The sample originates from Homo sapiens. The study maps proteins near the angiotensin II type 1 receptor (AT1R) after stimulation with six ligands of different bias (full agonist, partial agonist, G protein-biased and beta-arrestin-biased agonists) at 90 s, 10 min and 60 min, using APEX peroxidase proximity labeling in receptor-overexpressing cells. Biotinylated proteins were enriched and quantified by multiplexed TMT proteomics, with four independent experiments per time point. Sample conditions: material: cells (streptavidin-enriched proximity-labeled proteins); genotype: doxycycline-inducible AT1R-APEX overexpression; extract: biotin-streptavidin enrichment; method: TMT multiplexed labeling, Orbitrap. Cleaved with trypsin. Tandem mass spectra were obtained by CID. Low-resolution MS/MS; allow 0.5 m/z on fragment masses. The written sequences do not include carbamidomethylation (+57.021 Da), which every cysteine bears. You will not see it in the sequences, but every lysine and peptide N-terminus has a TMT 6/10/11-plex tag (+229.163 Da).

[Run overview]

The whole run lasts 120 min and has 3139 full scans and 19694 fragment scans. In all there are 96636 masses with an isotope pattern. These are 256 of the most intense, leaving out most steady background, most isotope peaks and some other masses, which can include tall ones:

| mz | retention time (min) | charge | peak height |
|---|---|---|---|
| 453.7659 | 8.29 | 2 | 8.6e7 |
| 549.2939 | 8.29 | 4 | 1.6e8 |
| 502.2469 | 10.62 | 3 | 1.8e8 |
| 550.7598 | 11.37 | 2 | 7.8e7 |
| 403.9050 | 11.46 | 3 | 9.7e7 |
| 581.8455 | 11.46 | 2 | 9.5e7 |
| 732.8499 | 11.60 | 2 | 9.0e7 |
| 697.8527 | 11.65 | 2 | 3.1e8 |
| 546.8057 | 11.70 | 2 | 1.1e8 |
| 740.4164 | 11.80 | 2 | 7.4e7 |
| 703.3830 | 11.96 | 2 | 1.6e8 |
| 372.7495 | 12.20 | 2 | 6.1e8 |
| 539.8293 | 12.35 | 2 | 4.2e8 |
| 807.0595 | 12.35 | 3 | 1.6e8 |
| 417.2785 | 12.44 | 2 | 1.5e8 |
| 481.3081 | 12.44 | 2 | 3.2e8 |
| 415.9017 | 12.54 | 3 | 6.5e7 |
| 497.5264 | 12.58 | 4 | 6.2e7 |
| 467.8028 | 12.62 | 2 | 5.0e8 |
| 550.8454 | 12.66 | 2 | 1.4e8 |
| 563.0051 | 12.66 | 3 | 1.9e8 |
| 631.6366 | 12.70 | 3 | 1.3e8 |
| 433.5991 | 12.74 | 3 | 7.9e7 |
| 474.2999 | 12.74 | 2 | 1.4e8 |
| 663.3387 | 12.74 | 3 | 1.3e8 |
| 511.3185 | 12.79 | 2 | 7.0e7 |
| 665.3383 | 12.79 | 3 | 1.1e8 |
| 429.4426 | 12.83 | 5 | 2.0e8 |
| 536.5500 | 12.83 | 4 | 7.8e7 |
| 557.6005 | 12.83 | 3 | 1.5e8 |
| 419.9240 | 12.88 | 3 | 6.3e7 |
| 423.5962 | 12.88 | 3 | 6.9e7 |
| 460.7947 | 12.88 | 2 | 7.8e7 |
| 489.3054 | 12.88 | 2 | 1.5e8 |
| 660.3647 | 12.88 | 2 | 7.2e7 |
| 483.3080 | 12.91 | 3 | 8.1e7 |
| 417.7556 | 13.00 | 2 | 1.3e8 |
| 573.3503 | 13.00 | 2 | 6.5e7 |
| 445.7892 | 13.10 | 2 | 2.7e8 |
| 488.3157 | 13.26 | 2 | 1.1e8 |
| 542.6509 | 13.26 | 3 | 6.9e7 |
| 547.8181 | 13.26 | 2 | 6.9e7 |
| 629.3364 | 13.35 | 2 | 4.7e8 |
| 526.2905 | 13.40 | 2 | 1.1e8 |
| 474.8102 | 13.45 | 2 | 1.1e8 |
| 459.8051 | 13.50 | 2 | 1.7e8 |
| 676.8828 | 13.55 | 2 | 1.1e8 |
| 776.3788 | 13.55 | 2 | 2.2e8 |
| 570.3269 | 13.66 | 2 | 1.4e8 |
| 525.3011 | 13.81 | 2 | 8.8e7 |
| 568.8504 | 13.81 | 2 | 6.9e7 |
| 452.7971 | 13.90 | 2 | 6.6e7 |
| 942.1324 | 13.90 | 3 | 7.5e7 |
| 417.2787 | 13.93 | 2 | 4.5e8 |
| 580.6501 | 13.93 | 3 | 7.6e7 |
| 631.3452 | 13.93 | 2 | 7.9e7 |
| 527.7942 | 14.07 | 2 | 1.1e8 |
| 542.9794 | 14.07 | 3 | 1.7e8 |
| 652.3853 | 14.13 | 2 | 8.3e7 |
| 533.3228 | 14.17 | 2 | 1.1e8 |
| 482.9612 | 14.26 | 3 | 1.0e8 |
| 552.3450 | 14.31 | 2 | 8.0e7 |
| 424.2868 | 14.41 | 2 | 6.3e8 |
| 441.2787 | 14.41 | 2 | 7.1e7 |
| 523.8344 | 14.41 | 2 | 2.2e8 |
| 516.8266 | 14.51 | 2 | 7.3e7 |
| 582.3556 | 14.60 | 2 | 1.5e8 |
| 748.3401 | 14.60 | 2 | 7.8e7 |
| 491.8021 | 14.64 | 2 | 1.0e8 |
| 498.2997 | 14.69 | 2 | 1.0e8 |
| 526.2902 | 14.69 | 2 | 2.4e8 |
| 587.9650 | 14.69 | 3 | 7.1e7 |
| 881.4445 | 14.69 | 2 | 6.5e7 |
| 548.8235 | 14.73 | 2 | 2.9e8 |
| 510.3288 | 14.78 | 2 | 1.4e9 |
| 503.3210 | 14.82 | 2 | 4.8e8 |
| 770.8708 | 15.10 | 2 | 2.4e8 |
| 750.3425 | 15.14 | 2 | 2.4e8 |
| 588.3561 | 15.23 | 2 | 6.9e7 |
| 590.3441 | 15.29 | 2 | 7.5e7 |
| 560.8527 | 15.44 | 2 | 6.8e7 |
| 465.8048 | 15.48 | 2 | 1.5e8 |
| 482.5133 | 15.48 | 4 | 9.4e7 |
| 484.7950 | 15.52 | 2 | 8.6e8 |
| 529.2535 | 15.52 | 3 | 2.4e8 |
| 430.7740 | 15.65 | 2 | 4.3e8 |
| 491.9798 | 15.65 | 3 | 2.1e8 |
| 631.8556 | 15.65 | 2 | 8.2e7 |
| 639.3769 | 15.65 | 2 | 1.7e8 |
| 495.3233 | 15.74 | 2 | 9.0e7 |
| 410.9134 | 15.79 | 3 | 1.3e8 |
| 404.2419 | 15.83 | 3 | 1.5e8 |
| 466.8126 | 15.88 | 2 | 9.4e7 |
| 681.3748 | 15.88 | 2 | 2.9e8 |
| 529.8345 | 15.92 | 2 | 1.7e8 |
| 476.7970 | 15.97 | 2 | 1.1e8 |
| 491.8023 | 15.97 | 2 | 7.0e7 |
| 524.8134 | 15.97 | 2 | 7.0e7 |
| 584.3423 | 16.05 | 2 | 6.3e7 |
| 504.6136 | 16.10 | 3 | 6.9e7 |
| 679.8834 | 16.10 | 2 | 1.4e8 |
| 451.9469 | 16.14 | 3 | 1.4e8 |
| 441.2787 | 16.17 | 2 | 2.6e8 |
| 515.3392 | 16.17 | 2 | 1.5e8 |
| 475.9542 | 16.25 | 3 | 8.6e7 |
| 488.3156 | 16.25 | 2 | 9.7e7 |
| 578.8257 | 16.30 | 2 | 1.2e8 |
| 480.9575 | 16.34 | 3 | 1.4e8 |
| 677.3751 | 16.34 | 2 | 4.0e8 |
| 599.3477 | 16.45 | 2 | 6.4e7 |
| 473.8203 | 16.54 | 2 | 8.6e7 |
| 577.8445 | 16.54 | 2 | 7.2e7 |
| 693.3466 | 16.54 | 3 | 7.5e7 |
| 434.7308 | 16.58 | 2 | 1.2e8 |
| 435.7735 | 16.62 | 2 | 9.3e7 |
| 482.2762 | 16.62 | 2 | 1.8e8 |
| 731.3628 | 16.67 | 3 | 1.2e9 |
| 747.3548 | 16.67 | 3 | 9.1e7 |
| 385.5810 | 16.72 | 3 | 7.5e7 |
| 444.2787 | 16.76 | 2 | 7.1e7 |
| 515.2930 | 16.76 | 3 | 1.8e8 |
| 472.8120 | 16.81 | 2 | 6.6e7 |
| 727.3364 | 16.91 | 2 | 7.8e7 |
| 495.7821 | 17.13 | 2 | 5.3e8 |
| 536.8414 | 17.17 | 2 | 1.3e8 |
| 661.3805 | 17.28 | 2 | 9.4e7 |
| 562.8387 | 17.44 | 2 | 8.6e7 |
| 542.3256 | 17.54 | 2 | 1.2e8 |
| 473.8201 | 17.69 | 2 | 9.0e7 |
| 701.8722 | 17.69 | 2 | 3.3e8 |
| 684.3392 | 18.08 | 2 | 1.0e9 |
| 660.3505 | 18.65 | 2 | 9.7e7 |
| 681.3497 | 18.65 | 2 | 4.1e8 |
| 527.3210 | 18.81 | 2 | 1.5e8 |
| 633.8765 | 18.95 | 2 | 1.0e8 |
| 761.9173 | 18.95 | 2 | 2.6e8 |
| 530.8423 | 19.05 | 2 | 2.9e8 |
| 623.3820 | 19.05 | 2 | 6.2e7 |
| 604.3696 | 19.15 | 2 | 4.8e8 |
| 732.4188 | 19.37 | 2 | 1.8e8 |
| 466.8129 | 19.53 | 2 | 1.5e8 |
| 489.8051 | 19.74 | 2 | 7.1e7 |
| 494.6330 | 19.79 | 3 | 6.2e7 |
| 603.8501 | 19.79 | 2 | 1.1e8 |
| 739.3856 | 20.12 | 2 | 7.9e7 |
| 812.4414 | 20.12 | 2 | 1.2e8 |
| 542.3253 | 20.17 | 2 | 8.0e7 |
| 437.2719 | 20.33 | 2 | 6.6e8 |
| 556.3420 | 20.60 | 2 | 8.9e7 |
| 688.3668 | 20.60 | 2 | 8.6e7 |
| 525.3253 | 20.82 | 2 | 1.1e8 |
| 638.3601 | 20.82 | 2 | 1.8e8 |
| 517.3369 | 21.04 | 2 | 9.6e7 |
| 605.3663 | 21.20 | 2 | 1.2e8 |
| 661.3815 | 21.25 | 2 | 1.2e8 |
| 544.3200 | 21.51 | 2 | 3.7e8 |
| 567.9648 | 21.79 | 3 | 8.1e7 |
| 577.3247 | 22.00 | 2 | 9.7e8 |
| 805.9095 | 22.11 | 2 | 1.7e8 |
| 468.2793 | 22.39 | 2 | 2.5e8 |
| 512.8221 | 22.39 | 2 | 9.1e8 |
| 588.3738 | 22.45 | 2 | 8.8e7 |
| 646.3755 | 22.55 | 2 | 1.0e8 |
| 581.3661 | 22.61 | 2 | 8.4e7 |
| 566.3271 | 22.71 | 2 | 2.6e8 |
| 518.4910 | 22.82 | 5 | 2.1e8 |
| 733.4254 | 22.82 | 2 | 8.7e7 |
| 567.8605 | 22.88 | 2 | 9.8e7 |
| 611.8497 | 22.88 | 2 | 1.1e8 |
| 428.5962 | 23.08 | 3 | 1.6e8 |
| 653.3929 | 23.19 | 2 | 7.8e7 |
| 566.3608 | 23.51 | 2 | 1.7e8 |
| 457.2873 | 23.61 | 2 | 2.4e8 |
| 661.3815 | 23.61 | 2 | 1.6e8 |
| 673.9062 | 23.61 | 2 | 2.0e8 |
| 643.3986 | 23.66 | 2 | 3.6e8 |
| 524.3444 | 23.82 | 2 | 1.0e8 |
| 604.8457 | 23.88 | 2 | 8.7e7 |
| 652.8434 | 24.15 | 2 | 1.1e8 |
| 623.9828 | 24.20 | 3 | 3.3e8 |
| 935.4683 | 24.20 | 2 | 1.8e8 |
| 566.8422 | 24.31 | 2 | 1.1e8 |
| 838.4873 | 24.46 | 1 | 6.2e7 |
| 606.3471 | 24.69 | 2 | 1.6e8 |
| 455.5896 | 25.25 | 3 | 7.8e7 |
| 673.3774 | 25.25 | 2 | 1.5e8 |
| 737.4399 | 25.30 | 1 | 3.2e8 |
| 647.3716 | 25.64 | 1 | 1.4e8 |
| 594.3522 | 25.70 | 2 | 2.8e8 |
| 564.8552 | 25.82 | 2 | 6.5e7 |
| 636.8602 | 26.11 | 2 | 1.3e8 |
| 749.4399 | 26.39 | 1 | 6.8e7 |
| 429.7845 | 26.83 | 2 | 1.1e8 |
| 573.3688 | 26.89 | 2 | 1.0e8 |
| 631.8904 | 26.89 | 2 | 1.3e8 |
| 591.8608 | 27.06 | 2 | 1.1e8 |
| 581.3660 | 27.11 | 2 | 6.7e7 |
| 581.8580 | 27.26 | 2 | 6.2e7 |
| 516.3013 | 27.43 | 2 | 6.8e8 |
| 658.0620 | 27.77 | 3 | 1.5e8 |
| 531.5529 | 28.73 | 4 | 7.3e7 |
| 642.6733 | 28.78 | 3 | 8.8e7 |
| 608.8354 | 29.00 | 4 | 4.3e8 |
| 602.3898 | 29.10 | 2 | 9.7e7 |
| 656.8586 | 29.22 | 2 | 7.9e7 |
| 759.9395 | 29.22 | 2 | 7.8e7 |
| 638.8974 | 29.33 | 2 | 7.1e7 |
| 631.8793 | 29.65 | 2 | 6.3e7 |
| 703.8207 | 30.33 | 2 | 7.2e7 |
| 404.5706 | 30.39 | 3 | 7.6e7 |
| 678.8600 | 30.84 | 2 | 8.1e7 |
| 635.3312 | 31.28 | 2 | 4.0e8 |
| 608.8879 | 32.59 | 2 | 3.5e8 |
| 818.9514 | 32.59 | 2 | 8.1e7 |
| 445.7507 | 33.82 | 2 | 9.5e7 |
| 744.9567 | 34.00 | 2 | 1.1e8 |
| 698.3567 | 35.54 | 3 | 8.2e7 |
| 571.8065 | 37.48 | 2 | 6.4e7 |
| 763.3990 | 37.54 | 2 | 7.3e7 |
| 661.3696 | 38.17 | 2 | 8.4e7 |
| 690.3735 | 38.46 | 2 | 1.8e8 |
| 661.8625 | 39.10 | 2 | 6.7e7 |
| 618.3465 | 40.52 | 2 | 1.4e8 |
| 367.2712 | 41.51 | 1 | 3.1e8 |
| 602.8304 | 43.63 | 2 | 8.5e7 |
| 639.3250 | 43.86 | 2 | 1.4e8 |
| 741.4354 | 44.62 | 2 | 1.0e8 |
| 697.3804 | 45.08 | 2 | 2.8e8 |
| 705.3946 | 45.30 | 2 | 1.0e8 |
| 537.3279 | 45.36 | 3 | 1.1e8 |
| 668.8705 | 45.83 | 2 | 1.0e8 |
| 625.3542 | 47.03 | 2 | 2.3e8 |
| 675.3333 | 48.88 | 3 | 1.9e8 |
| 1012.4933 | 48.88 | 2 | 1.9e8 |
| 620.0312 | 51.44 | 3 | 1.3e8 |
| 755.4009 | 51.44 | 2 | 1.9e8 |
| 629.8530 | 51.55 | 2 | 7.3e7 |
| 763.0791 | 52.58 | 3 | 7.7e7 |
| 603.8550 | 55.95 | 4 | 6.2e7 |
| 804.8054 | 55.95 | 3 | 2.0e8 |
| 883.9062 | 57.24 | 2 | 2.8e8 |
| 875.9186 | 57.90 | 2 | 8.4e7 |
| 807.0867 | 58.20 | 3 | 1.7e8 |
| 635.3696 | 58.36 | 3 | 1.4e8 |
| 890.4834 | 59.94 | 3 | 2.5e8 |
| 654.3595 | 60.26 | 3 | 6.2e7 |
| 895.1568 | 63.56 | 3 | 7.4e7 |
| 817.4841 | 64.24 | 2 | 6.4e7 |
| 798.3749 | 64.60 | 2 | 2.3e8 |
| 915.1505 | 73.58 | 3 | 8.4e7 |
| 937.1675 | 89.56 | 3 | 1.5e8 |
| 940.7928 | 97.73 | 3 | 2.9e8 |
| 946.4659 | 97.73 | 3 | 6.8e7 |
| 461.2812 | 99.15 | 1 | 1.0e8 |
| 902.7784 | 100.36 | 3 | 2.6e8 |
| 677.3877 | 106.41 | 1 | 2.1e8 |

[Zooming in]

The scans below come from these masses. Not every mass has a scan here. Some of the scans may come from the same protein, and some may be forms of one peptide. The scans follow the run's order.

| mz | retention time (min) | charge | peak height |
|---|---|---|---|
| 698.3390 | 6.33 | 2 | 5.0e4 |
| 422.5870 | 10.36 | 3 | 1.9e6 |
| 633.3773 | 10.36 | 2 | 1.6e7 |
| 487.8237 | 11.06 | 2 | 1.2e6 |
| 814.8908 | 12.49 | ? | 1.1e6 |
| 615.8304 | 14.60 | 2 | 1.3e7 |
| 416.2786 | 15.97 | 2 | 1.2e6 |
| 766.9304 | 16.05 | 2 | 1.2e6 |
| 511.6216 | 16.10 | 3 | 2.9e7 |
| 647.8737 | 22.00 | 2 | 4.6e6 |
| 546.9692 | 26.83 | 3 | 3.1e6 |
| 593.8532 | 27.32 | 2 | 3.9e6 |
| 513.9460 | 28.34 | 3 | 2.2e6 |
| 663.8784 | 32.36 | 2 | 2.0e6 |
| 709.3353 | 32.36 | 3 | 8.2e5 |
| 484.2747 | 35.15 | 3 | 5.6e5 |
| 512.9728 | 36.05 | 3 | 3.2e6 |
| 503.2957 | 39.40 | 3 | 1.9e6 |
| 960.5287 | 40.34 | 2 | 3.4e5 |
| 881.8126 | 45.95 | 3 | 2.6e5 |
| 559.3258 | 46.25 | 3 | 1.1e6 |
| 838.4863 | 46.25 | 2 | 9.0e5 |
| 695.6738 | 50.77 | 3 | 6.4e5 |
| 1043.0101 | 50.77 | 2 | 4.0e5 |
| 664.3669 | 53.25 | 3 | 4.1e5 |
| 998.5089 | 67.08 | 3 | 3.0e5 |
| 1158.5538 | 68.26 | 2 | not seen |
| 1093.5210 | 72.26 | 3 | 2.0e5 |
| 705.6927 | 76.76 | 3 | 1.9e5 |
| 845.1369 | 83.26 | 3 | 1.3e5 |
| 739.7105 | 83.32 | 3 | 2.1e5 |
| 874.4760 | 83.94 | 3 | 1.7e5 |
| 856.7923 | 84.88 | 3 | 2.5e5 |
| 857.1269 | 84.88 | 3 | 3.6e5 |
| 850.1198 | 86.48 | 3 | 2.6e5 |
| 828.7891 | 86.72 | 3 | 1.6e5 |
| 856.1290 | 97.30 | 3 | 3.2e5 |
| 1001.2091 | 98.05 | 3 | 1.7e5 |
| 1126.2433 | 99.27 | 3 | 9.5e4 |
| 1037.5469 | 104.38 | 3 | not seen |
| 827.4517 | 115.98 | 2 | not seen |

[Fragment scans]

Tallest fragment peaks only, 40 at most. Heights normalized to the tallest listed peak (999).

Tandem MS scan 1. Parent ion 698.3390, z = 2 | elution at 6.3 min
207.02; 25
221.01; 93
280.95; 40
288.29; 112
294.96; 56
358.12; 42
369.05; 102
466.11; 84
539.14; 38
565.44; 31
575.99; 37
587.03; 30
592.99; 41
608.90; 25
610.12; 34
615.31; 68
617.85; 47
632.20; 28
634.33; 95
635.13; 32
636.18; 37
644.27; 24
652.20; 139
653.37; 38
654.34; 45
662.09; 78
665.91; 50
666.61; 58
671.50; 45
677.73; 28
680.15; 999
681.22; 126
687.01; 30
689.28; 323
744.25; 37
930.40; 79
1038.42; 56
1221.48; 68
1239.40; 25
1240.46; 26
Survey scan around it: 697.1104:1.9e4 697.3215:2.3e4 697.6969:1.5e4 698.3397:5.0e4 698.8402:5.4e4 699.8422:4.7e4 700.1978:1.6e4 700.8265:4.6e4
What it could be:
- QEQEGEQYR	99%
Assigned peaks:
  466.11 y3
  652.20 y5
  1038.42 y8
  358.12 b1
  615.31 b3
  744.25 b4
  930.40 b6
  1221.48 b8
  634.33 y5-H2O
  689.28 precursor-H2O++
  653.37 y5 M+1

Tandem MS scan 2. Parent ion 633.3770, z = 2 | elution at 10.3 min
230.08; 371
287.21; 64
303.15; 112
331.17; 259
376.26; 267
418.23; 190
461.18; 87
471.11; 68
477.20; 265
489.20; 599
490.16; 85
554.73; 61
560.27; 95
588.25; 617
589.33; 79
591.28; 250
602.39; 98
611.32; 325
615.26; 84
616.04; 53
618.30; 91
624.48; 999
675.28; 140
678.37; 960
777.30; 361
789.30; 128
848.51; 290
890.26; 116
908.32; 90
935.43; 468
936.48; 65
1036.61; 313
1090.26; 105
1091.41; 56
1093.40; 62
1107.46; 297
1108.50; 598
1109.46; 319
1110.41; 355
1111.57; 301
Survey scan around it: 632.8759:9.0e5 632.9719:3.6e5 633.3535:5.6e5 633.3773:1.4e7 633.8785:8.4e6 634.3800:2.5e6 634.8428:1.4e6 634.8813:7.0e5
What it could be:
- TSAVSNTK	90%
Assigned peaks:
  376.26 y1
  477.20 y2
  591.28 y3
  678.37 y4
  777.30 y5
  848.51 y6
  935.43 y7
  331.17 b1
  418.23 b2
  489.20 b3
  588.25 b4
  675.28 b5
  789.30 b6
  890.26 b7
  471.11 b3-H2O
  303.15 a1
  461.18 a3
  560.27 a4
  624.48 precursor-H2O++
  490.16 b3 M+1
  589.33 b4 M+1
  936.48 y7 M+1

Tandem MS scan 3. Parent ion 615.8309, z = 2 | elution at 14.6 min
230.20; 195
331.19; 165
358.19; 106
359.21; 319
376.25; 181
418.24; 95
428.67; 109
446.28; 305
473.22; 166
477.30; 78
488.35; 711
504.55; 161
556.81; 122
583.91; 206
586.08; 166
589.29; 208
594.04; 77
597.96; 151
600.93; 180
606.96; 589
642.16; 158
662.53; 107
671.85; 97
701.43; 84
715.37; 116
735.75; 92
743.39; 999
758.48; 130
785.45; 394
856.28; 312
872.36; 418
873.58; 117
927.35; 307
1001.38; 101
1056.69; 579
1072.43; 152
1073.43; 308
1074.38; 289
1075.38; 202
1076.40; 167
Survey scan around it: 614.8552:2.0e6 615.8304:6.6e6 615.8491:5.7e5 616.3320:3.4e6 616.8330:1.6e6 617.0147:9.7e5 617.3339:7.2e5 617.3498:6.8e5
What it could be:
- ESPAELAER	99%
Assigned peaks:
  488.35 y4
  785.45 y7
  872.36 y8
  359.21 b1
  446.28 b2
  743.39 b5
  856.28 b6
  927.35 b7
  1056.69 b8
  358.19 y3-NH3
  331.19 a1
  418.24 a2
  715.37 a5
  606.96 precursor-H2O++

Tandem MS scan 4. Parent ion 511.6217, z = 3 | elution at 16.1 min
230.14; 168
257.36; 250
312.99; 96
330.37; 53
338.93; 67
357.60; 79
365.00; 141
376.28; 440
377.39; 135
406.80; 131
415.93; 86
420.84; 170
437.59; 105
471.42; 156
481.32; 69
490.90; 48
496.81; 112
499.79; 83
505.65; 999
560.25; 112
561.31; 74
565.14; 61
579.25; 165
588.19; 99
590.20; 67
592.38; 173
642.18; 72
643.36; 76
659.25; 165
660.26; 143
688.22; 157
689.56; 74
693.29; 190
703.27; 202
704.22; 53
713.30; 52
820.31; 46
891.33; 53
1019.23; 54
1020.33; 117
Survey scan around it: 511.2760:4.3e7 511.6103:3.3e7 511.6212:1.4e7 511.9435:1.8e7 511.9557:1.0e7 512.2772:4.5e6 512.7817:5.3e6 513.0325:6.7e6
What it could be:
- SCLIHTSEK	99%
Assigned peaks:
  376.28 y1
  592.38 y3
  693.29 y4
  415.93 y5++
  590.20 b3
  703.27 b4
  420.84 b5++
  471.42 b6++
  579.25 b8++
  377.39 y1 M+1
  704.22 b4 M+1

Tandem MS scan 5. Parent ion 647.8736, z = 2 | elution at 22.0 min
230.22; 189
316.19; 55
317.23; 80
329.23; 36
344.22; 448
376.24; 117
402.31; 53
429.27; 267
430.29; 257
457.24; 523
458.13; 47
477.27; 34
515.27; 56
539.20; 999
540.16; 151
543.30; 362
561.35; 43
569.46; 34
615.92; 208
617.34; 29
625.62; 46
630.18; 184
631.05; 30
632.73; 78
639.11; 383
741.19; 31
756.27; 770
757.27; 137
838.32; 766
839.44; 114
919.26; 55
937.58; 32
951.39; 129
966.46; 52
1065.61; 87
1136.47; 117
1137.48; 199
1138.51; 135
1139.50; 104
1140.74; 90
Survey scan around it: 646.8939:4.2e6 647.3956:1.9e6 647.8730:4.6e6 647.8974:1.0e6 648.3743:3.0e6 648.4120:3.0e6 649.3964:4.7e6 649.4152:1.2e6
What it could be:
- NLPSDYK	98%
Assigned peaks:
  376.24 y1
  539.20 y2
  741.19 y4
  838.32 y5
  951.39 y6
  344.22 b1
  457.24 b2
  756.27 b5
  919.26 b6
  316.19 a1
  429.27 a2
  639.11 precursor-H2O++
  458.13 b2 M+1
  540.16 y2 M+1
  757.27 b5 M+1
  839.44 y5 M+1

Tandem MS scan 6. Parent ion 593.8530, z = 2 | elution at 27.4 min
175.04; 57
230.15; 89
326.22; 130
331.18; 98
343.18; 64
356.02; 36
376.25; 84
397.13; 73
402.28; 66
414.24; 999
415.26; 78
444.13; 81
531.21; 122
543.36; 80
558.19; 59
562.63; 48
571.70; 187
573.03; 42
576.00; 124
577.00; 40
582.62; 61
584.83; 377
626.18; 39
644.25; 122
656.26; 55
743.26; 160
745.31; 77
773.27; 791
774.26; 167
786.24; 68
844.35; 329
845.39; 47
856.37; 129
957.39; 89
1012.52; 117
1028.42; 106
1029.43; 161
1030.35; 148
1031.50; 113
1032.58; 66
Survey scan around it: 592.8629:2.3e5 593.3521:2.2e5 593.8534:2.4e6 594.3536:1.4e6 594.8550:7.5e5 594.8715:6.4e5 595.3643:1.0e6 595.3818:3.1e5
What it could be:
- TLSLEAPAR	99%
Assigned peaks:
  175.04 y1
  343.18 y3
  414.24 y4
  543.36 y5
  656.26 y6
  743.26 y7
  856.37 y8
  331.18 b1
  444.13 b2
  531.21 b3
  644.25 b4
  773.27 b5
  844.35 b6
  1012.52 b8
  326.22 y3-NH3
  397.13 y4-NH3
  626.18 b4-H2O
  745.31 a5
  584.83 precursor-H2O++
  415.26 y4 M+1
  774.26 b5 M+1
  845.39 b6 M+1

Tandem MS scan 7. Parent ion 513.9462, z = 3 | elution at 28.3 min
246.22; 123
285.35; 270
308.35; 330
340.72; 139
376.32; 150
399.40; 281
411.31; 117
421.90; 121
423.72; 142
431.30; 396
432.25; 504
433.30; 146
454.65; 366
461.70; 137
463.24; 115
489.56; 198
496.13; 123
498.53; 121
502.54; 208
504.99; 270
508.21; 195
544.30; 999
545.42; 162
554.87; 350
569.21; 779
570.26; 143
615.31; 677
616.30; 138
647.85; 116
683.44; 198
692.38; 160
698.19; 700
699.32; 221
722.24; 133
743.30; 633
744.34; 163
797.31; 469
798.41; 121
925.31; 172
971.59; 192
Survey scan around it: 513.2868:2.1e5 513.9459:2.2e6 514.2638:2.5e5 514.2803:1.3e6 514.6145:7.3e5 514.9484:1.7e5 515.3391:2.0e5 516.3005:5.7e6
What it could be:
- SNLAQVEHWAR	99%
Assigned peaks:
  246.22 y2
  432.25 y3
  569.21 y4
  285.35 y4++
  698.19 y5
  797.31 y6
  399.40 y6++
  925.31 y7
  463.24 y7++
  498.53 y8++
  431.30 b2
  544.30 b3
  615.31 b4
  308.35 b4++
  743.30 b5
  421.90 b6++
  971.59 b7
  554.87 b8++
  647.85 b9++
  683.44 b10++
  340.72 y5-H2O++
  508.21 precursor-H2O+++
  433.30 y3 M+1
  545.42 b3 M+1
  570.26 y4 M+1
  616.30 b4 M+1
  699.32 y5 M+1
  744.34 b5 M+1
  798.41 y6 M+1

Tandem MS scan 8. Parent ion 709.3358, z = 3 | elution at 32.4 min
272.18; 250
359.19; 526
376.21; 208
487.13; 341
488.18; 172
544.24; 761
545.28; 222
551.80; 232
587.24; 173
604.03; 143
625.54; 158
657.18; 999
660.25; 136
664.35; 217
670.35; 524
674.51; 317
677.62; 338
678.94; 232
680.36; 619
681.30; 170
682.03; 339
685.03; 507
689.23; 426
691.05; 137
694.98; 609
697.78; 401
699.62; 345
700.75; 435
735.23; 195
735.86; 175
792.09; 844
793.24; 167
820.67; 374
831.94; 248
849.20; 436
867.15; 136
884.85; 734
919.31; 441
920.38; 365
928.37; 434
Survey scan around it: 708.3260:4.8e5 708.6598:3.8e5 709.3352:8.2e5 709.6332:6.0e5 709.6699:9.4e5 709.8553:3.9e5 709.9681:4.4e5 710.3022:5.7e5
What it could be:
- SWCQGASQDYGLGGASPR	90%
Assigned peaks:
  272.18 y2
  359.19 y3
  487.13 y5
  544.24 y6
  657.18 y7
  604.03 y12++
  919.31 b6
  625.54 b9++
  735.23 b11++
  792.09 b12++
  820.67 b13++
  849.20 b14++
  884.85 b15++
  928.37 b16++
  551.80 y11-H2O++
  697.78 b10-H2O++
  545.28 y6 M+1

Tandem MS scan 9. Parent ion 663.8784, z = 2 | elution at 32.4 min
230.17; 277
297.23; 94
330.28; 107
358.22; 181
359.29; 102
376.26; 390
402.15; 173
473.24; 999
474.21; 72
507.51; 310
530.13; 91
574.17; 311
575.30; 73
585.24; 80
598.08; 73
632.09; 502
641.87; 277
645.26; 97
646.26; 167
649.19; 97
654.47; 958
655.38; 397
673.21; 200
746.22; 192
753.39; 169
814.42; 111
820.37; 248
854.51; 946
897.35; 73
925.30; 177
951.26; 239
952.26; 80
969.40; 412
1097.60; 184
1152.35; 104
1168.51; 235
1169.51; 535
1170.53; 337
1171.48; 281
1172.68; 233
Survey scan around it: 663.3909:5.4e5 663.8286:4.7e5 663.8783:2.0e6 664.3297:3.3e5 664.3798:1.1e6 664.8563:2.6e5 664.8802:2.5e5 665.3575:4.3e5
What it could be:
- QDTVFMK	99%
Assigned peaks:
  376.26 y1
  507.51 y2
  654.47 y3
  753.39 y4
  854.51 y5
  969.40 y6
  358.22 b1
  473.24 b2
  574.17 b3
  673.21 b4
  820.37 b5
  951.26 b6
  330.28 a1
  645.26 a4
  474.21 b2 M+1
  575.30 b3 M+1
  952.26 b6 M+1

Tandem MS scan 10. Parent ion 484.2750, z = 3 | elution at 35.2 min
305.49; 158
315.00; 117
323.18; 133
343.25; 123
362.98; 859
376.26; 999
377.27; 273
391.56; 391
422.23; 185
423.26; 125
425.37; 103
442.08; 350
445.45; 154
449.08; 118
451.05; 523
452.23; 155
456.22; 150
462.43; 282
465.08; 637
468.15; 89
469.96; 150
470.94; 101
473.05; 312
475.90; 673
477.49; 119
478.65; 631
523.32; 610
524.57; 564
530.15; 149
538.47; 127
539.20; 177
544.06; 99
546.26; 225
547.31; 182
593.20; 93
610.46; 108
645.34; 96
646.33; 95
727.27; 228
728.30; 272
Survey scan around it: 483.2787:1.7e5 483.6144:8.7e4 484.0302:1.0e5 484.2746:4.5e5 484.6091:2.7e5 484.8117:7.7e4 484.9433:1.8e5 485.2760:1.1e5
What it could be:
- IHEN(deam)GFFK	85%
Assigned peaks:
  376.26 y1
  523.32 y2
  727.27 y4
  343.25 b1
  362.98 b4++
  391.56 b5++
  465.08 b6++
  538.47 b7++
  478.65 precursor-H2O+++
  377.27 y1 M+1

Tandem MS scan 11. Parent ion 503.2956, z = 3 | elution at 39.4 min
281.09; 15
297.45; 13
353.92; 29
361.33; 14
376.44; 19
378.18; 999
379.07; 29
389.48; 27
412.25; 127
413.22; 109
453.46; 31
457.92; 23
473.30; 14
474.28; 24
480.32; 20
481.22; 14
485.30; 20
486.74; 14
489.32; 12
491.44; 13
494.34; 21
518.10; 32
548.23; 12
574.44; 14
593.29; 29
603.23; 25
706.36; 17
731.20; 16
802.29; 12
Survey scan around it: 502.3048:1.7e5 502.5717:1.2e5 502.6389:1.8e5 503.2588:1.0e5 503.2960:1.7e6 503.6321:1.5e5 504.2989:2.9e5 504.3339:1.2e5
What it could be:
- HLLIAQELADR	90%
Assigned peaks:
  474.28 y4
  603.23 y5
  593.29 b3
  353.92 b4++
  389.48 b5++
  453.46 b6++
  518.10 b7++

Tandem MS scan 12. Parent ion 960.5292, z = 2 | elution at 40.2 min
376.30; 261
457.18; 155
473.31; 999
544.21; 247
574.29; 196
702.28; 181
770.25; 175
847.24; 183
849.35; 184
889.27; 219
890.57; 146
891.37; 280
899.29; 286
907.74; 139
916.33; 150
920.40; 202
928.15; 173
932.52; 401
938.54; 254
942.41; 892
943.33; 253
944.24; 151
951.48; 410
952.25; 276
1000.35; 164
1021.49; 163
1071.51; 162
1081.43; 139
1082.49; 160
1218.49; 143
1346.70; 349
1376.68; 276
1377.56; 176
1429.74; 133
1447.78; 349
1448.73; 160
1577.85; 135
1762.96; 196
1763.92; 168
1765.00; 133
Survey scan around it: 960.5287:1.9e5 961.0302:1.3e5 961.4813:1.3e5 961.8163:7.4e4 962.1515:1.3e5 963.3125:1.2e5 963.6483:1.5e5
What it could be:
- LNSPEETAFQTPK	99%
Assigned peaks:
  376.30 y1
  473.31 y2
  574.29 y3
  702.28 y4
  849.35 y5
  920.40 y6
  1021.49 y7
  1376.68 y10
  1577.85 y12
  457.18 b2
  544.21 b3
  770.25 b5
  899.29 b6
  1000.35 b7
  1071.51 b8
  1218.49 b9
  1346.70 b10
  1447.78 b11
  1429.74 b11-H2O
  951.48 precursor-H2O++
  1377.56 y10 M+1
  1448.73 b11 M+1

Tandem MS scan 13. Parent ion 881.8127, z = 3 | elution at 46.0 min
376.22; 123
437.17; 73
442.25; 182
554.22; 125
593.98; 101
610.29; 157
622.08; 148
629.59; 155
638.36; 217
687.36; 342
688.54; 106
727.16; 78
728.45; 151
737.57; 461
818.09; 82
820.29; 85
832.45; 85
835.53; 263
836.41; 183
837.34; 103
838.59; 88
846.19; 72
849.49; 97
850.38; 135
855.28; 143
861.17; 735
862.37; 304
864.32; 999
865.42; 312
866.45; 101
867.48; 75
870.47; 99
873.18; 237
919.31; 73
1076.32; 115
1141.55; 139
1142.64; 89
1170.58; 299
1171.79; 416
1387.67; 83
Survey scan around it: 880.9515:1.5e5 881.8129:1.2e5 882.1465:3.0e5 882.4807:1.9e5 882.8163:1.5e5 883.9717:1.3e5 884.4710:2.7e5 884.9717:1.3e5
What it could be:
- GPSAAGGHPGPAASEPVLPPLPGPQR	90%
Assigned peaks:
  554.22 y5
  861.17 y8
  1170.58 y11
  727.16 b7
  864.32 b8
  593.98 b12++
  629.59 b13++
  737.57 b15++
  835.53 b17++
  846.19 b8-H2O
  728.45 b15-H2O++
  862.37 y8 M+1
  865.42 b8 M+1

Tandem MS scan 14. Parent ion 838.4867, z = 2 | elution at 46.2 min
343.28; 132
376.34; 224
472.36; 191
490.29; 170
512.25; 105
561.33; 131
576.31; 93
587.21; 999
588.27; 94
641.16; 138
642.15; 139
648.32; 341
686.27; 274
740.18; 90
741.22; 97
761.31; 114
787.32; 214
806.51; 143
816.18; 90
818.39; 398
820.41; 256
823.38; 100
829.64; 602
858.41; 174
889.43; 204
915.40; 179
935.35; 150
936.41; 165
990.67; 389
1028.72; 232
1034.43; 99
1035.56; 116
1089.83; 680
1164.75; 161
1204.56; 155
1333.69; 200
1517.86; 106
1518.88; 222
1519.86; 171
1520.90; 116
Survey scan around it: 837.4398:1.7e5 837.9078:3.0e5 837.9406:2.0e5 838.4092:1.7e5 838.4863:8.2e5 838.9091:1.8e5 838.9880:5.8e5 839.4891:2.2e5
What it could be:
- IEDVTAGLSANK	99%
Assigned peaks:
  376.34 y1
  490.29 y2
  561.33 y3
  648.32 y4
  761.31 y5
  818.39 y6
  889.43 y7
  990.67 y8
  1089.83 y9
  1204.56 y10
  1333.69 y11
  343.28 b1
  472.36 b2
  587.21 b3
  686.27 b4
  787.32 b5
  858.41 b6
  915.40 b7
  1028.72 b8
  829.64 precursor-H2O++
  588.27 b3 M+1

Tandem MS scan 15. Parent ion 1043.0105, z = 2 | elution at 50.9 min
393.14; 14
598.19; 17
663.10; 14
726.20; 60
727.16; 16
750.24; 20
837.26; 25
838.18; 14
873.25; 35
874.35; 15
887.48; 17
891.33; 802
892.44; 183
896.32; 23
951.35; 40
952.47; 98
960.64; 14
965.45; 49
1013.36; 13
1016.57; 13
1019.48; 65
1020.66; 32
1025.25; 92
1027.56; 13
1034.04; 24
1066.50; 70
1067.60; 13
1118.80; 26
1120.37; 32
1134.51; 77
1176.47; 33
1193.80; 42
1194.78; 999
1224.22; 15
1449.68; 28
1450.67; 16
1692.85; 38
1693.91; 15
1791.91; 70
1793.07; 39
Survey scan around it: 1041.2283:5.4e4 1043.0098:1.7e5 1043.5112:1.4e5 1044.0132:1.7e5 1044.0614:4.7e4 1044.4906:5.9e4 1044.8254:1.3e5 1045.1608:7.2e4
What it could be:
- STGSTSSQTQPGTGWVQF	99%
Assigned peaks:
  393.14 y3
  891.33 y8
  1019.48 y9
  1120.37 y10
  837.26 b7
  965.45 b8
  1066.50 b9
  1194.78 b10
  1449.68 b13
  1692.85 b15
  1791.91 b16
  873.25 y8-H2O
  1176.47 b10-H2O
  1034.04 precursor-H2O++
  838.18 b7 M+1
  892.44 y8 M+1
  1020.66 y9 M+1
  1067.60 b9 M+1
  1450.67 b13 M+1
  1693.91 b15 M+1
  1793.07 b16 M+1

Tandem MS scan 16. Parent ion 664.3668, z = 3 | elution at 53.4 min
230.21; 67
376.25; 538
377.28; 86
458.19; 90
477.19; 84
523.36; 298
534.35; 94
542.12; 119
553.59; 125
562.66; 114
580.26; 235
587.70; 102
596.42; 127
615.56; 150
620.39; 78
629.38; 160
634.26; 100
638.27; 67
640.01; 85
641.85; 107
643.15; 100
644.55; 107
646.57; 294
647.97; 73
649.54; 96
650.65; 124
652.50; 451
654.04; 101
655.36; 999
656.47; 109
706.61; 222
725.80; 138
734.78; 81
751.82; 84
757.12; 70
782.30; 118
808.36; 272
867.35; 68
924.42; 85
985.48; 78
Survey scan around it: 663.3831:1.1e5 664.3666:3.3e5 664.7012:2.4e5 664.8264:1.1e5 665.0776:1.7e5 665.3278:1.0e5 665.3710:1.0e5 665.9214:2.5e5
What it could be:
- ALQIPDGPTSDSGFK	99%
Assigned peaks:
  376.25 y1
  523.36 y2
  580.26 y3
  782.30 y5
  534.35 y8++
  562.66 y9++
  620.39 y10++
  655.36 b4
  867.35 b6
  924.42 b7
  706.61 b12++
  734.78 b13++
  808.36 b14++
  638.27 b4-NH3
  596.42 b10-H2O++
  725.80 y12++ or b13-H2O++
  377.28 y1 M+1
  656.47 b4 M+1

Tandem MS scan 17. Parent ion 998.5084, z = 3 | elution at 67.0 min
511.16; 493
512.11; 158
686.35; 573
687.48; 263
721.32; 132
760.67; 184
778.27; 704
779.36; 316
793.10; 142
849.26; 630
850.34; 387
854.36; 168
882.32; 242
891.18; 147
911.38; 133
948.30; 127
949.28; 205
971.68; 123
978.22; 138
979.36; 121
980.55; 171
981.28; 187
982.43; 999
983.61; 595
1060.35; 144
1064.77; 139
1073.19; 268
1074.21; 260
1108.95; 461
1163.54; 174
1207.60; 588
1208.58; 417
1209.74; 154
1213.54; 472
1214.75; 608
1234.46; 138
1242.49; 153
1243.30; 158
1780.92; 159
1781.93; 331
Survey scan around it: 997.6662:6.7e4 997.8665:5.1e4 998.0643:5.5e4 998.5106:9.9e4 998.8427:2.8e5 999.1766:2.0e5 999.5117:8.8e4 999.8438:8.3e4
What it could be:
- GSIAQPAGAPQPQSTCPPAVAGPLPTMY	90%
Assigned peaks:
  511.16 y4
  721.32 y6
  778.27 y7
  849.26 y8
  948.30 y9
  1213.54 y12
  686.35 b5
  854.36 b7
  911.38 b8
  982.43 b9
  1207.60 b11
  760.67 b14++
  1780.92 b16
  891.18 b16++
  1073.19 b20++
  1108.95 b21++
  1242.49 b24++
  882.32 b16-H2O++ or b16-NH3++
  512.11 y4 M+1
  687.48 b5 M+1
  779.36 y7 M+1
  850.34 y8 M+1
  983.61 b9 M+1
  1208.58 b11 M+1

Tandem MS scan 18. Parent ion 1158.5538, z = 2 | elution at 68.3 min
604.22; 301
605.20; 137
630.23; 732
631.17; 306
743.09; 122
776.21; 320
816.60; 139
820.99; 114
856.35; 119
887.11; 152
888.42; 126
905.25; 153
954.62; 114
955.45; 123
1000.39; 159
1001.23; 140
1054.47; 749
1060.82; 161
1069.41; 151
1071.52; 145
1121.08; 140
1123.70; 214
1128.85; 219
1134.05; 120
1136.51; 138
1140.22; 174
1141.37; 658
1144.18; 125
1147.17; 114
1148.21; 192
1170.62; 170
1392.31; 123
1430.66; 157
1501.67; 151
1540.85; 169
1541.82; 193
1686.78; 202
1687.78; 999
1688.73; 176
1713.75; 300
What it could be:
- SPTDWALFTYEGNSN(deam)DIR	60%
- SPTDWALFTYEGN(deam)SNDIR	25%
Assigned peaks for the first candidate:
  605.20 y5
  776.21 y7
  905.25 y8
  1686.78 y14
  630.23 b4
  1000.39 b7
  631.17 b4 M+1

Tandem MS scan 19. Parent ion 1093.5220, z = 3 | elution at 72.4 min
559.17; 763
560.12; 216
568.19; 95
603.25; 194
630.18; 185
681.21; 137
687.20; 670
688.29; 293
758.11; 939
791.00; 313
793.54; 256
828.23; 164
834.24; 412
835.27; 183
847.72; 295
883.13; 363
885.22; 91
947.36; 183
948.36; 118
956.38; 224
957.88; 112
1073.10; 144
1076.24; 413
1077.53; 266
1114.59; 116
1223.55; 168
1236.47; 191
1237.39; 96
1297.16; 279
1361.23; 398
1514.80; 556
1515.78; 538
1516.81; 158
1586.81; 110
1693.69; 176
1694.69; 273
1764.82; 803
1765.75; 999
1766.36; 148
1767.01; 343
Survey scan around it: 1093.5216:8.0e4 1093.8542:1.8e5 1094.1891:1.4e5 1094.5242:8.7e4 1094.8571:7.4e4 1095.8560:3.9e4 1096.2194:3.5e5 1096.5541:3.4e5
What it could be:
- GCGVGQM(ox)DWTQDLAPQNVELFGAPSEAR	90%
Assigned peaks:
  559.17 y5
  630.18 y6
  687.20 y7
  834.24 y8
  947.36 y9
  1076.24 y10
  1514.80 y14
  758.11 y14++
  793.54 y15++
  603.25 b4
  1236.47 b9
  1693.69 b13
  1764.82 b14
  883.13 b14++
  1223.55 b20++
  560.12 y5 M+1
  688.29 y7 M+1
  835.27 y8 M+1
  948.36 y9 M+1
  1237.39 b9 M+1
  1515.78 y14 M+1
  1765.75 b14 M+1

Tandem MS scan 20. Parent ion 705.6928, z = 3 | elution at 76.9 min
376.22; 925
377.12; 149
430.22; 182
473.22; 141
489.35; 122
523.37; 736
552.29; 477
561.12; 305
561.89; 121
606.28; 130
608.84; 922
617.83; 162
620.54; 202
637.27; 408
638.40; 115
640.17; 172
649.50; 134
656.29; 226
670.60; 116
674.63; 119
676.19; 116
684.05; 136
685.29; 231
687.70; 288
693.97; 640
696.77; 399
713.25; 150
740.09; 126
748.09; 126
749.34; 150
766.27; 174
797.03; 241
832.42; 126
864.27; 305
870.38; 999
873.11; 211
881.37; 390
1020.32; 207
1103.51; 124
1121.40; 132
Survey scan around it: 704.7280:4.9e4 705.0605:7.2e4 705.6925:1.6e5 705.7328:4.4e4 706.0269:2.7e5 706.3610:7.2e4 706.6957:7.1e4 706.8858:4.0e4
What it could be:
- EAPWCFTLDENFK	99%
Assigned peaks:
  376.22 y1
  523.37 y2
  637.27 y3
  766.27 y4
  881.37 y5
  430.22 b2
  713.25 b4
  873.11 b5
  1020.32 b6
  1121.40 b7
  561.12 b7++
  617.83 b8++
  740.09 b10++
  797.03 b11++
  870.38 b12++
  749.34 y4-NH3
  1103.51 b7-H2O
  552.29 b7-H2O++
  608.84 b8-H2O++
  685.29 a4
  377.12 y1 M+1
  638.40 y3 M+1

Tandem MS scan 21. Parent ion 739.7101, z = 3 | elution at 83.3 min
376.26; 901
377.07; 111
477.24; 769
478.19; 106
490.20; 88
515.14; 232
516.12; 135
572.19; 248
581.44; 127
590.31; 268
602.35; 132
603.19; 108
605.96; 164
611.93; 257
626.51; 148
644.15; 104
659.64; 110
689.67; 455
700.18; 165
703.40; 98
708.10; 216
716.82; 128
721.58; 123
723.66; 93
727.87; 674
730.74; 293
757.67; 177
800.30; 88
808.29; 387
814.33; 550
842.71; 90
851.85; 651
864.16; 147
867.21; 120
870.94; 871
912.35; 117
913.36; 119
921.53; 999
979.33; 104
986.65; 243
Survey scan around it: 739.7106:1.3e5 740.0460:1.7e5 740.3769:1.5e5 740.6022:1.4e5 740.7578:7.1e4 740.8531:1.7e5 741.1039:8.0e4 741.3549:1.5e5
What it could be:
- APSSDEECFFDLLTK	90%
Assigned peaks:
  376.26 y1
  477.24 y2
  590.31 y3
  703.40 y4
  867.21 y12++
  572.19 b4
  700.18 b10++
  814.33 b12++
  870.94 b13++
  921.53 b14++
  912.35 b14-H2O++
  377.07 y1 M+1
  478.19 y2 M+1

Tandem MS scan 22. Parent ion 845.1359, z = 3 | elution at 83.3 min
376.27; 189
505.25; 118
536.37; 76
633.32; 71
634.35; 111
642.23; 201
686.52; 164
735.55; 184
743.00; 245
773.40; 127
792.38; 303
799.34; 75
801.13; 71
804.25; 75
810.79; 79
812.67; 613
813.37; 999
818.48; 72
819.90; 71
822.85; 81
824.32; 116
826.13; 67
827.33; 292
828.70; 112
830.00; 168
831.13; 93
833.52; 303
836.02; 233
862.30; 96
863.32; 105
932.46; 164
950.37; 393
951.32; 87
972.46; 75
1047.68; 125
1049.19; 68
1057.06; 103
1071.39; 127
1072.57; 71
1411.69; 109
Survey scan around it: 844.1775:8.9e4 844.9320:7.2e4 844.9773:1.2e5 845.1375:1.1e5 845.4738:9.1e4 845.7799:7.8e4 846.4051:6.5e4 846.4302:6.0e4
What it could be:
- SPVFIAQVGQDLVSQTEEK	99%
Assigned peaks:
  376.27 y1
  505.25 y2
  634.35 y3
  735.55 y4
  863.32 y5
  950.37 y6
  773.40 b5
  972.46 b7
  1071.39 b8
  536.37 b8++
  686.52 b11++
  743.00 b12++
  792.38 b13++
  836.02 b14++
  932.46 y6-H2O
  642.23 b4-H2O
  951.32 y6 M+1
  1072.57 b8 M+1

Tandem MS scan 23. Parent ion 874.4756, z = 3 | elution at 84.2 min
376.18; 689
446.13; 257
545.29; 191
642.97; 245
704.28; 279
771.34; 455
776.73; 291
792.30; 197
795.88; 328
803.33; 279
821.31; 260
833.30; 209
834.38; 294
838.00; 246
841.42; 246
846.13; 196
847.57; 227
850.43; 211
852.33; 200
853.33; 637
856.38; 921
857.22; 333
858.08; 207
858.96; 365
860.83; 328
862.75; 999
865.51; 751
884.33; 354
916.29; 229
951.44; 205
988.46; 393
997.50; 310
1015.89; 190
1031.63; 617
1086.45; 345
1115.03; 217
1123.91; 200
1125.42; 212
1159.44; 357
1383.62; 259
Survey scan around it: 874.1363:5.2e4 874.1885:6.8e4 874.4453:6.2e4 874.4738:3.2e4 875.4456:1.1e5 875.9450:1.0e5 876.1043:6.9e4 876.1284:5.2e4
What it could be:
- INGEQLLQISHQDLEELGVTR	99%
Assigned peaks:
  545.29 y5
  803.33 y7
  916.29 y8
  1031.63 y9
  1159.44 y10
  1383.62 y12
  771.34 b5
  884.33 b6
  997.50 b7
  1125.42 b8
  795.88 b12++
  853.33 b13++
  1123.91 b18++
  1086.45 b17-H2O++
  1115.03 b18-H2O++

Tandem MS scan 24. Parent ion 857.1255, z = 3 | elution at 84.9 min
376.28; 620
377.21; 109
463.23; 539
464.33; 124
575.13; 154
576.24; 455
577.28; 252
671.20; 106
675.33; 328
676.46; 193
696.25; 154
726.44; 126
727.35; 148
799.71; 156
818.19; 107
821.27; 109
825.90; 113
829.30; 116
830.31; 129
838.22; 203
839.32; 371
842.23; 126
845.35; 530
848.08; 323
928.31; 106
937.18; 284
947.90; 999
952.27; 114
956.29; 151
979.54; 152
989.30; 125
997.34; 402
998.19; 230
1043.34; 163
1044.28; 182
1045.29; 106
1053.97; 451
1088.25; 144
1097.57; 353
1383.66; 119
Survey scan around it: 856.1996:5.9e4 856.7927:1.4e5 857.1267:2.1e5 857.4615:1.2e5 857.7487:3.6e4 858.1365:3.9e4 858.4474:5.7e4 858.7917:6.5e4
What it could be:
- QEALQEDPLESFNYVLSK selected as M+1	60%
- QEALQEDPLESFN(deam)YVLSK	30%
Assigned peaks for the first candidate:
  376.28 y1
  463.23 y2
  576.24 y3
  675.33 y4
  838.22 y5
  952.27 y6
  671.20 b4
  928.31 b6
  1043.34 b7
  947.90 b14++
  997.34 b15++
  1053.97 b16++
  726.44 b11-H2O++
  821.27 y12++ or y5-NH3
  377.21 y1 M+1
  464.33 y2 M+1

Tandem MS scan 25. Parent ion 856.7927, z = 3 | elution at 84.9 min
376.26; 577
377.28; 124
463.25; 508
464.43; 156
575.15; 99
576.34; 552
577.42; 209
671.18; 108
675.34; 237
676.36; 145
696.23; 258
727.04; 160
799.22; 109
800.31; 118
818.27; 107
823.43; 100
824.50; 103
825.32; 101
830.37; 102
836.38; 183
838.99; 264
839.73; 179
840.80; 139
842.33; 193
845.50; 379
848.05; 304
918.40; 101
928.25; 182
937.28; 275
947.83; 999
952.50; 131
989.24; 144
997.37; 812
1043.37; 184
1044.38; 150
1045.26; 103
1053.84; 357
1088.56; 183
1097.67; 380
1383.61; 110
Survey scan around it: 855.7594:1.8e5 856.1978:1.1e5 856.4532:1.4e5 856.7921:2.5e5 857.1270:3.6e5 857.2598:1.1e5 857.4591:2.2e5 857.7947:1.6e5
What it could be:
- QEALQEDPLESFNYVLSK	99%
Assigned peaks:
  376.26 y1
  463.25 y2
  576.34 y3
  675.34 y4
  952.50 y6
  671.18 b4
  799.22 b5
  928.25 b6
  1043.37 b7
  947.83 b14++
  997.37 b15++
  1053.84 b16++
  377.28 y1 M+1
  464.43 y2 M+1
  577.42 y3 M+1
  1044.38 b7 M+1

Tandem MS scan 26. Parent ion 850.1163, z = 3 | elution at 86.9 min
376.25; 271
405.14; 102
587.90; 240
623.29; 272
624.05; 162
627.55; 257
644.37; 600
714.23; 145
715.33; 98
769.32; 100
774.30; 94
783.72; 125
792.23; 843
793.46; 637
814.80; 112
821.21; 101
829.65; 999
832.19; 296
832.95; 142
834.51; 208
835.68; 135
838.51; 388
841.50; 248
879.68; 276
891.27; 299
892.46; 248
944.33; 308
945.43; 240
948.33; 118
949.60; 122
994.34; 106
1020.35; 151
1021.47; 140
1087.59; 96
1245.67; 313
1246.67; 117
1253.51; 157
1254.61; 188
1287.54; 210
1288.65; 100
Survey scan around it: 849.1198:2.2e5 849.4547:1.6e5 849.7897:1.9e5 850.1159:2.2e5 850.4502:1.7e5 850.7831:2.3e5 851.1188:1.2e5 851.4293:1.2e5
What it could be:
- VWEQATPLVFQEVPYEDIR	90%
Assigned peaks:
  792.23 y6
  891.27 y7
  1020.35 y8
  644.37 b3
  944.33 b6
  1253.51 b9
  627.55 b9++
  829.65 b12++
  774.30 y6-H2O

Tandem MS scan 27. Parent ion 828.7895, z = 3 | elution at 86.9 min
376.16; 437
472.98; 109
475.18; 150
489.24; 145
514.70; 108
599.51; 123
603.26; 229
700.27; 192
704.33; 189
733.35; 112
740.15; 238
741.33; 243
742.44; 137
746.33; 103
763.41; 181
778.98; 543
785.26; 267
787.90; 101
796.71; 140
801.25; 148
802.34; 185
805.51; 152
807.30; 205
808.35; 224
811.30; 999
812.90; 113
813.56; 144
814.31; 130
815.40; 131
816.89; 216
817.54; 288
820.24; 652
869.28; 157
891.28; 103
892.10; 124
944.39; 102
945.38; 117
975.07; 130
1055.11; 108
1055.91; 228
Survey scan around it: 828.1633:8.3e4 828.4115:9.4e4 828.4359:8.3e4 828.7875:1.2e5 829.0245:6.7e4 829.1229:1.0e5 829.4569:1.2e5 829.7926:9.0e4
What it could be:
- ENNIMITLETNIEHNLK	99%
Assigned peaks:
  376.16 y1
  489.24 y2
  603.26 y3
  869.28 y5
  599.51 y8++
  700.27 b4
  944.39 b6
  808.35 b12++
  1055.11 b16++

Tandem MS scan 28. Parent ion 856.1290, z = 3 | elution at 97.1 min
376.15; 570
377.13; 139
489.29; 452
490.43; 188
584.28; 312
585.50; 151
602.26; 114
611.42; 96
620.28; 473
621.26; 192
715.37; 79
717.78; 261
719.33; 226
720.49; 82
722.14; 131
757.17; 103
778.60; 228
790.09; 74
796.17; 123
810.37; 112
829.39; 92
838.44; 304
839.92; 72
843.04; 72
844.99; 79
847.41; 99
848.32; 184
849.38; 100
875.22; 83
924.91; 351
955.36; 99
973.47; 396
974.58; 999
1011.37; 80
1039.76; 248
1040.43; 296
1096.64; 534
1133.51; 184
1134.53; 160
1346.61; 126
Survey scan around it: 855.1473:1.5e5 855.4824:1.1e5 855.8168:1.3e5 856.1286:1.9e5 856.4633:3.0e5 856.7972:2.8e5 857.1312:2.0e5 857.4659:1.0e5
What it could be:
- LLQPEYCPDPLYEVMLK	99%
Assigned peaks:
  376.15 y1
  489.29 y2
  620.28 y3
  719.33 y4
  848.32 y5
  1011.37 y6
  611.42 y8++
  717.78 y10++
  584.28 b3
  810.37 b5
  973.47 b6
  1133.51 b7
  722.14 b10++
  778.60 b11++
  924.91 b13++
  1039.76 b15++
  955.36 b6-H2O
  602.26 y3-H2O or y8-H2O++
  377.13 y1 M+1
  490.43 y2 M+1
  621.26 y3 M+1
  720.49 y4 M+1
  849.38 y5 M+1
  1134.53 b7 M+1

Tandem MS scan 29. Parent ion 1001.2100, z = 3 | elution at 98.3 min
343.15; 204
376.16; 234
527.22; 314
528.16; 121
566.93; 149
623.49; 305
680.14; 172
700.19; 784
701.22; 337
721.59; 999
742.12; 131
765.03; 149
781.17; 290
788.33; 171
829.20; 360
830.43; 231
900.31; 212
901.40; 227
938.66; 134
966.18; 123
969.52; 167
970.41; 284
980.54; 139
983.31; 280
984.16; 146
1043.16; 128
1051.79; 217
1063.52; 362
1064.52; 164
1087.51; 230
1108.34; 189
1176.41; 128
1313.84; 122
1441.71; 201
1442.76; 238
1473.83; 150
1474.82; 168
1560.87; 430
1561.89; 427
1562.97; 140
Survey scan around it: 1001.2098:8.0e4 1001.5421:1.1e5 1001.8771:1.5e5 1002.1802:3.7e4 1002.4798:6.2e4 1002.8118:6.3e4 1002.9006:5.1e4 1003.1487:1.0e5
What it could be:
- LPSPPGPQELLDSPPALYAEPLDSLR	90%
Assigned peaks:
  700.19 y6
  900.31 y8
  1063.52 y9
  1176.41 y10
  1441.71 y13
  721.59 y13++
  765.03 y14++
  343.15 b1
  527.22 b3
  566.93 b9++
  623.49 b10++
  1473.83 b12
  1560.87 b13
  781.17 b13++
  970.41 b17++
  1051.79 b18++
  1087.51 b19++
  829.20 y7 or b14++
  528.16 b3 M+1
  701.22 y6 M+1
  1064.52 y9 M+1
  1474.82 b12 M+1
  1561.89 b13 M+1

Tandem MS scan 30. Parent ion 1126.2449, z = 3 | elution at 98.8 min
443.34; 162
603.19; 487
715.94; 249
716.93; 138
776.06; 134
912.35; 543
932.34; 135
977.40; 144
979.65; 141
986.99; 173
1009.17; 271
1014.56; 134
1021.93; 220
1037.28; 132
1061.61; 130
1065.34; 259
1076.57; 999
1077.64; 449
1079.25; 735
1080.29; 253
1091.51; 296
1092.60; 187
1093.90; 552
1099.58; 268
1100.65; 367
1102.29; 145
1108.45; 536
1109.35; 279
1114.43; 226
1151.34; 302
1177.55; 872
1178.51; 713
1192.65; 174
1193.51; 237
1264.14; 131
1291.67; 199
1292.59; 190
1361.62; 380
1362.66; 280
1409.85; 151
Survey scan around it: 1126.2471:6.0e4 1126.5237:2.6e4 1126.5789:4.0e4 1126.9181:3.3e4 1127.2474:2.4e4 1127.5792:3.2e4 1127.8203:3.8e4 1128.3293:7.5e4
What it could be:
- LLDEYNVTPSPPGTVLTSALS(ph)PVICGPNR	85%
Assigned peaks:
  603.19 y5
  912.35 y8
  1079.25 y9
  1100.65 y21++
  1151.34 y22++
  977.40 b6
  1076.57 b7
  1177.55 b8
  1361.62 b10
  1091.51 y21-H2O++
  1102.29 y22-H3PO4++
  1093.90 precursor-H3PO4+++
  1077.64 b7 M+1
  1080.29 y9 M+1
  1178.51 b8 M+1
  1362.66 b10 M+1

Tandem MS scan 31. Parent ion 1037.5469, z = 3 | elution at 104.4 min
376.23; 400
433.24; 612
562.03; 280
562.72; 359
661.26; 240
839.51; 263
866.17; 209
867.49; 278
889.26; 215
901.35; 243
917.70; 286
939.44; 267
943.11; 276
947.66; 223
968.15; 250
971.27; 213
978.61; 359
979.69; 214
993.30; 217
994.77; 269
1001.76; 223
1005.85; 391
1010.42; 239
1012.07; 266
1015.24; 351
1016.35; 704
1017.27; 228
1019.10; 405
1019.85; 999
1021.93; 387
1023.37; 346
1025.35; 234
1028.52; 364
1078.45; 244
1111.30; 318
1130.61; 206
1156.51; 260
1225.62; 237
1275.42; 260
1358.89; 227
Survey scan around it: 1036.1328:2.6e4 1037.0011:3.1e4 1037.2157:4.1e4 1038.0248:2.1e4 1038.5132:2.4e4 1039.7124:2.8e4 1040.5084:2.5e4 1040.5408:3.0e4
What it could be: no peptide assigned

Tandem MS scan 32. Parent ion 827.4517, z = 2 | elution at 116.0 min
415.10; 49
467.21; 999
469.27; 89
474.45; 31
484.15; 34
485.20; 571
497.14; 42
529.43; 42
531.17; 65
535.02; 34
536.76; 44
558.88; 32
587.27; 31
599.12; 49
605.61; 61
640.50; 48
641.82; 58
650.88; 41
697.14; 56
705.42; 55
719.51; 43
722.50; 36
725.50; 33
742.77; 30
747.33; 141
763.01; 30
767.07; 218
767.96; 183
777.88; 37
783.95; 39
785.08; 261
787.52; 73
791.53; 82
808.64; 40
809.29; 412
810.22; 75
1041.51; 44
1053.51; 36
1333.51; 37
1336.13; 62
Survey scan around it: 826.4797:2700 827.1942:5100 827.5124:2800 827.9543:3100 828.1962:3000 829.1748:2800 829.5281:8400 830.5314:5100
What it could be: none found

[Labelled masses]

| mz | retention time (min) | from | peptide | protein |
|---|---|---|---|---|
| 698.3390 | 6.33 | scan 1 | QEQEGEQYR | PLEKHA7 |
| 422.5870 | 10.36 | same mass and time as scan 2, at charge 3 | TSAVSNTK | - |
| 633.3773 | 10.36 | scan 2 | TSAVSNTK | - |
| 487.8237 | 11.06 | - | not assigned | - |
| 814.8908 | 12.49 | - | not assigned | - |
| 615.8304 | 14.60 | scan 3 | ESPAELAER | EFR3B |
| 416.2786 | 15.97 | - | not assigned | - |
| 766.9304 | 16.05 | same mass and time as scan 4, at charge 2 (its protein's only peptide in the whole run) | SCLIHTSEK | SLC39A6 (rests on one peptide) |
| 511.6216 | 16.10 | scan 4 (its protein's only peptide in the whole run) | SCLIHTSEK | SLC39A6 (rests on one peptide) |
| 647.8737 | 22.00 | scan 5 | NLPSDYK | PLEKHA7 |
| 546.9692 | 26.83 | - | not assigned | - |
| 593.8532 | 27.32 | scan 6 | TLSLEAPAR | ABCC5 |
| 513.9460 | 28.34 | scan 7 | SNLAQVEHWAR | PLEKHA7 |
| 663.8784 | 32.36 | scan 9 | QDTVFMK | EFR3B |
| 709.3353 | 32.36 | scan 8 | SWCQGASQDYGLGGASPR | TNKS1BP1 |
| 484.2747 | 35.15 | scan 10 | IHEN(deam)GFFK | METTL2A (or a close relative) |
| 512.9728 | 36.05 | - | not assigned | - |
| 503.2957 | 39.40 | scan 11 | HLLIAQELADR | GPSM1 |
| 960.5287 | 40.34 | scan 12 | LNSPEETAFQTPK | NDC1 |
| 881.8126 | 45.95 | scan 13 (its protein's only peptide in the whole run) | GPSAAGGHPGPAASEPVLPPLPGPQR | PIDD1 (rests on one peptide) |
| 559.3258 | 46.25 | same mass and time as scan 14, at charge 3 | IEDVTAGLSANK | PLEKHA7 |
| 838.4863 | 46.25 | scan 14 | IEDVTAGLSANK | PLEKHA7 |
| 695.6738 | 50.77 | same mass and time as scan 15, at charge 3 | STGSTSSQTQPGTGWVQF | NECAP2 |
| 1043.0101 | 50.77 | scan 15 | STGSTSSQTQPGTGWVQF | NECAP2 |
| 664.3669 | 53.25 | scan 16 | ALQIPDGPTSDSGFK | IPO9 |
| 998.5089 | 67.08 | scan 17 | GSIAQPAGAPQPQSTCPPAVAGPLPTMY | NOTCH2 |
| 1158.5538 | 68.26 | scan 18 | SPTDWALFTYEGNSN(deam)DIR (site uncertain) | DBNL |
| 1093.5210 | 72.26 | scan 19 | GCGVGQM(ox)DWTQDLAPQNVELFGAPSEAR | TNKS1BP1 |
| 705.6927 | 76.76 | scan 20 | EAPWCFTLDENFK | ROR1 |
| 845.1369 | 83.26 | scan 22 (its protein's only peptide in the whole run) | SPVFIAQVGQDLVSQTEEK | GRK5 (rests on one peptide) |
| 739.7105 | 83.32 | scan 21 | APSSDEECFFDLLTK | GPSM1 |
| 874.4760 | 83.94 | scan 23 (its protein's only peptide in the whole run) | INGEQLLQISHQDLEELGVTR | CNK3/IPCEF1 (or a close relative) (rests on one peptide) |
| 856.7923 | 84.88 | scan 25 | QEALQEDPLESFNYVLSK | ERCC6L |
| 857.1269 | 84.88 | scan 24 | QEALQEDPLESFNYVLSK selected as M+1 (uncertain) | ERCC6L |
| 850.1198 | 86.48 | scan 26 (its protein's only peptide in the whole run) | VWEQATPLVFQEVPYEDIR | MMP15 (rests on one peptide) |
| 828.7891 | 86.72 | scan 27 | ENNIMITLETNIEHNLK | SLK |
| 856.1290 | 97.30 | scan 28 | LLQPEYCPDPLYEVMLK | MET |
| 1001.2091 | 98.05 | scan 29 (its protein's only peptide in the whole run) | LPSPPGPQELLDSPPALYAEPLDSLR | DOK1 (rests on one peptide) |
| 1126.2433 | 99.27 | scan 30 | LLDEYNVTPSPPGTVLTSALS(ph)PVICGPNR | NOTCH2 |
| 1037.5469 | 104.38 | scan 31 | not assigned | - |
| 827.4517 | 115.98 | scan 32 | not assigned | - |

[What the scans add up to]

- Scans 1, 5, 7 and 14: 4 peptides of Pleckstrin homology domain-containing family A member 7 (PLEKHA7, Q6IQ23). These scans cover residues 338-346, 430-440, 490-496 and 815-826 of its 1121 residues.
- Scans 3 and 9: 2 peptides of Protein EFR3 homolog B (EFR3B, Q9Y2G0). These scans cover residues 226-234 and 513-519 of its 817 residues.
- Scans 8 and 19: 2 peptides of 182 kDa tankyrase-1-binding protein (TNKS1BP1, Q9C0C2). These scans cover residues 747-764 and 1336-1363 of its 1729 residues.
- Scans 11 and 21: 2 peptides of G-protein-signaling modulator 1 (GPSM1, Q86YR5). These scans cover residues 315-325 and 490-504 of its 675 residues.
- Scans 17 and 30: 2 peptides of Neurogenic locus notch homolog protein 2 (NOTCH2, Q04721). These scans cover residues 2061-2089 and 2313-2340 of its 2471 residues.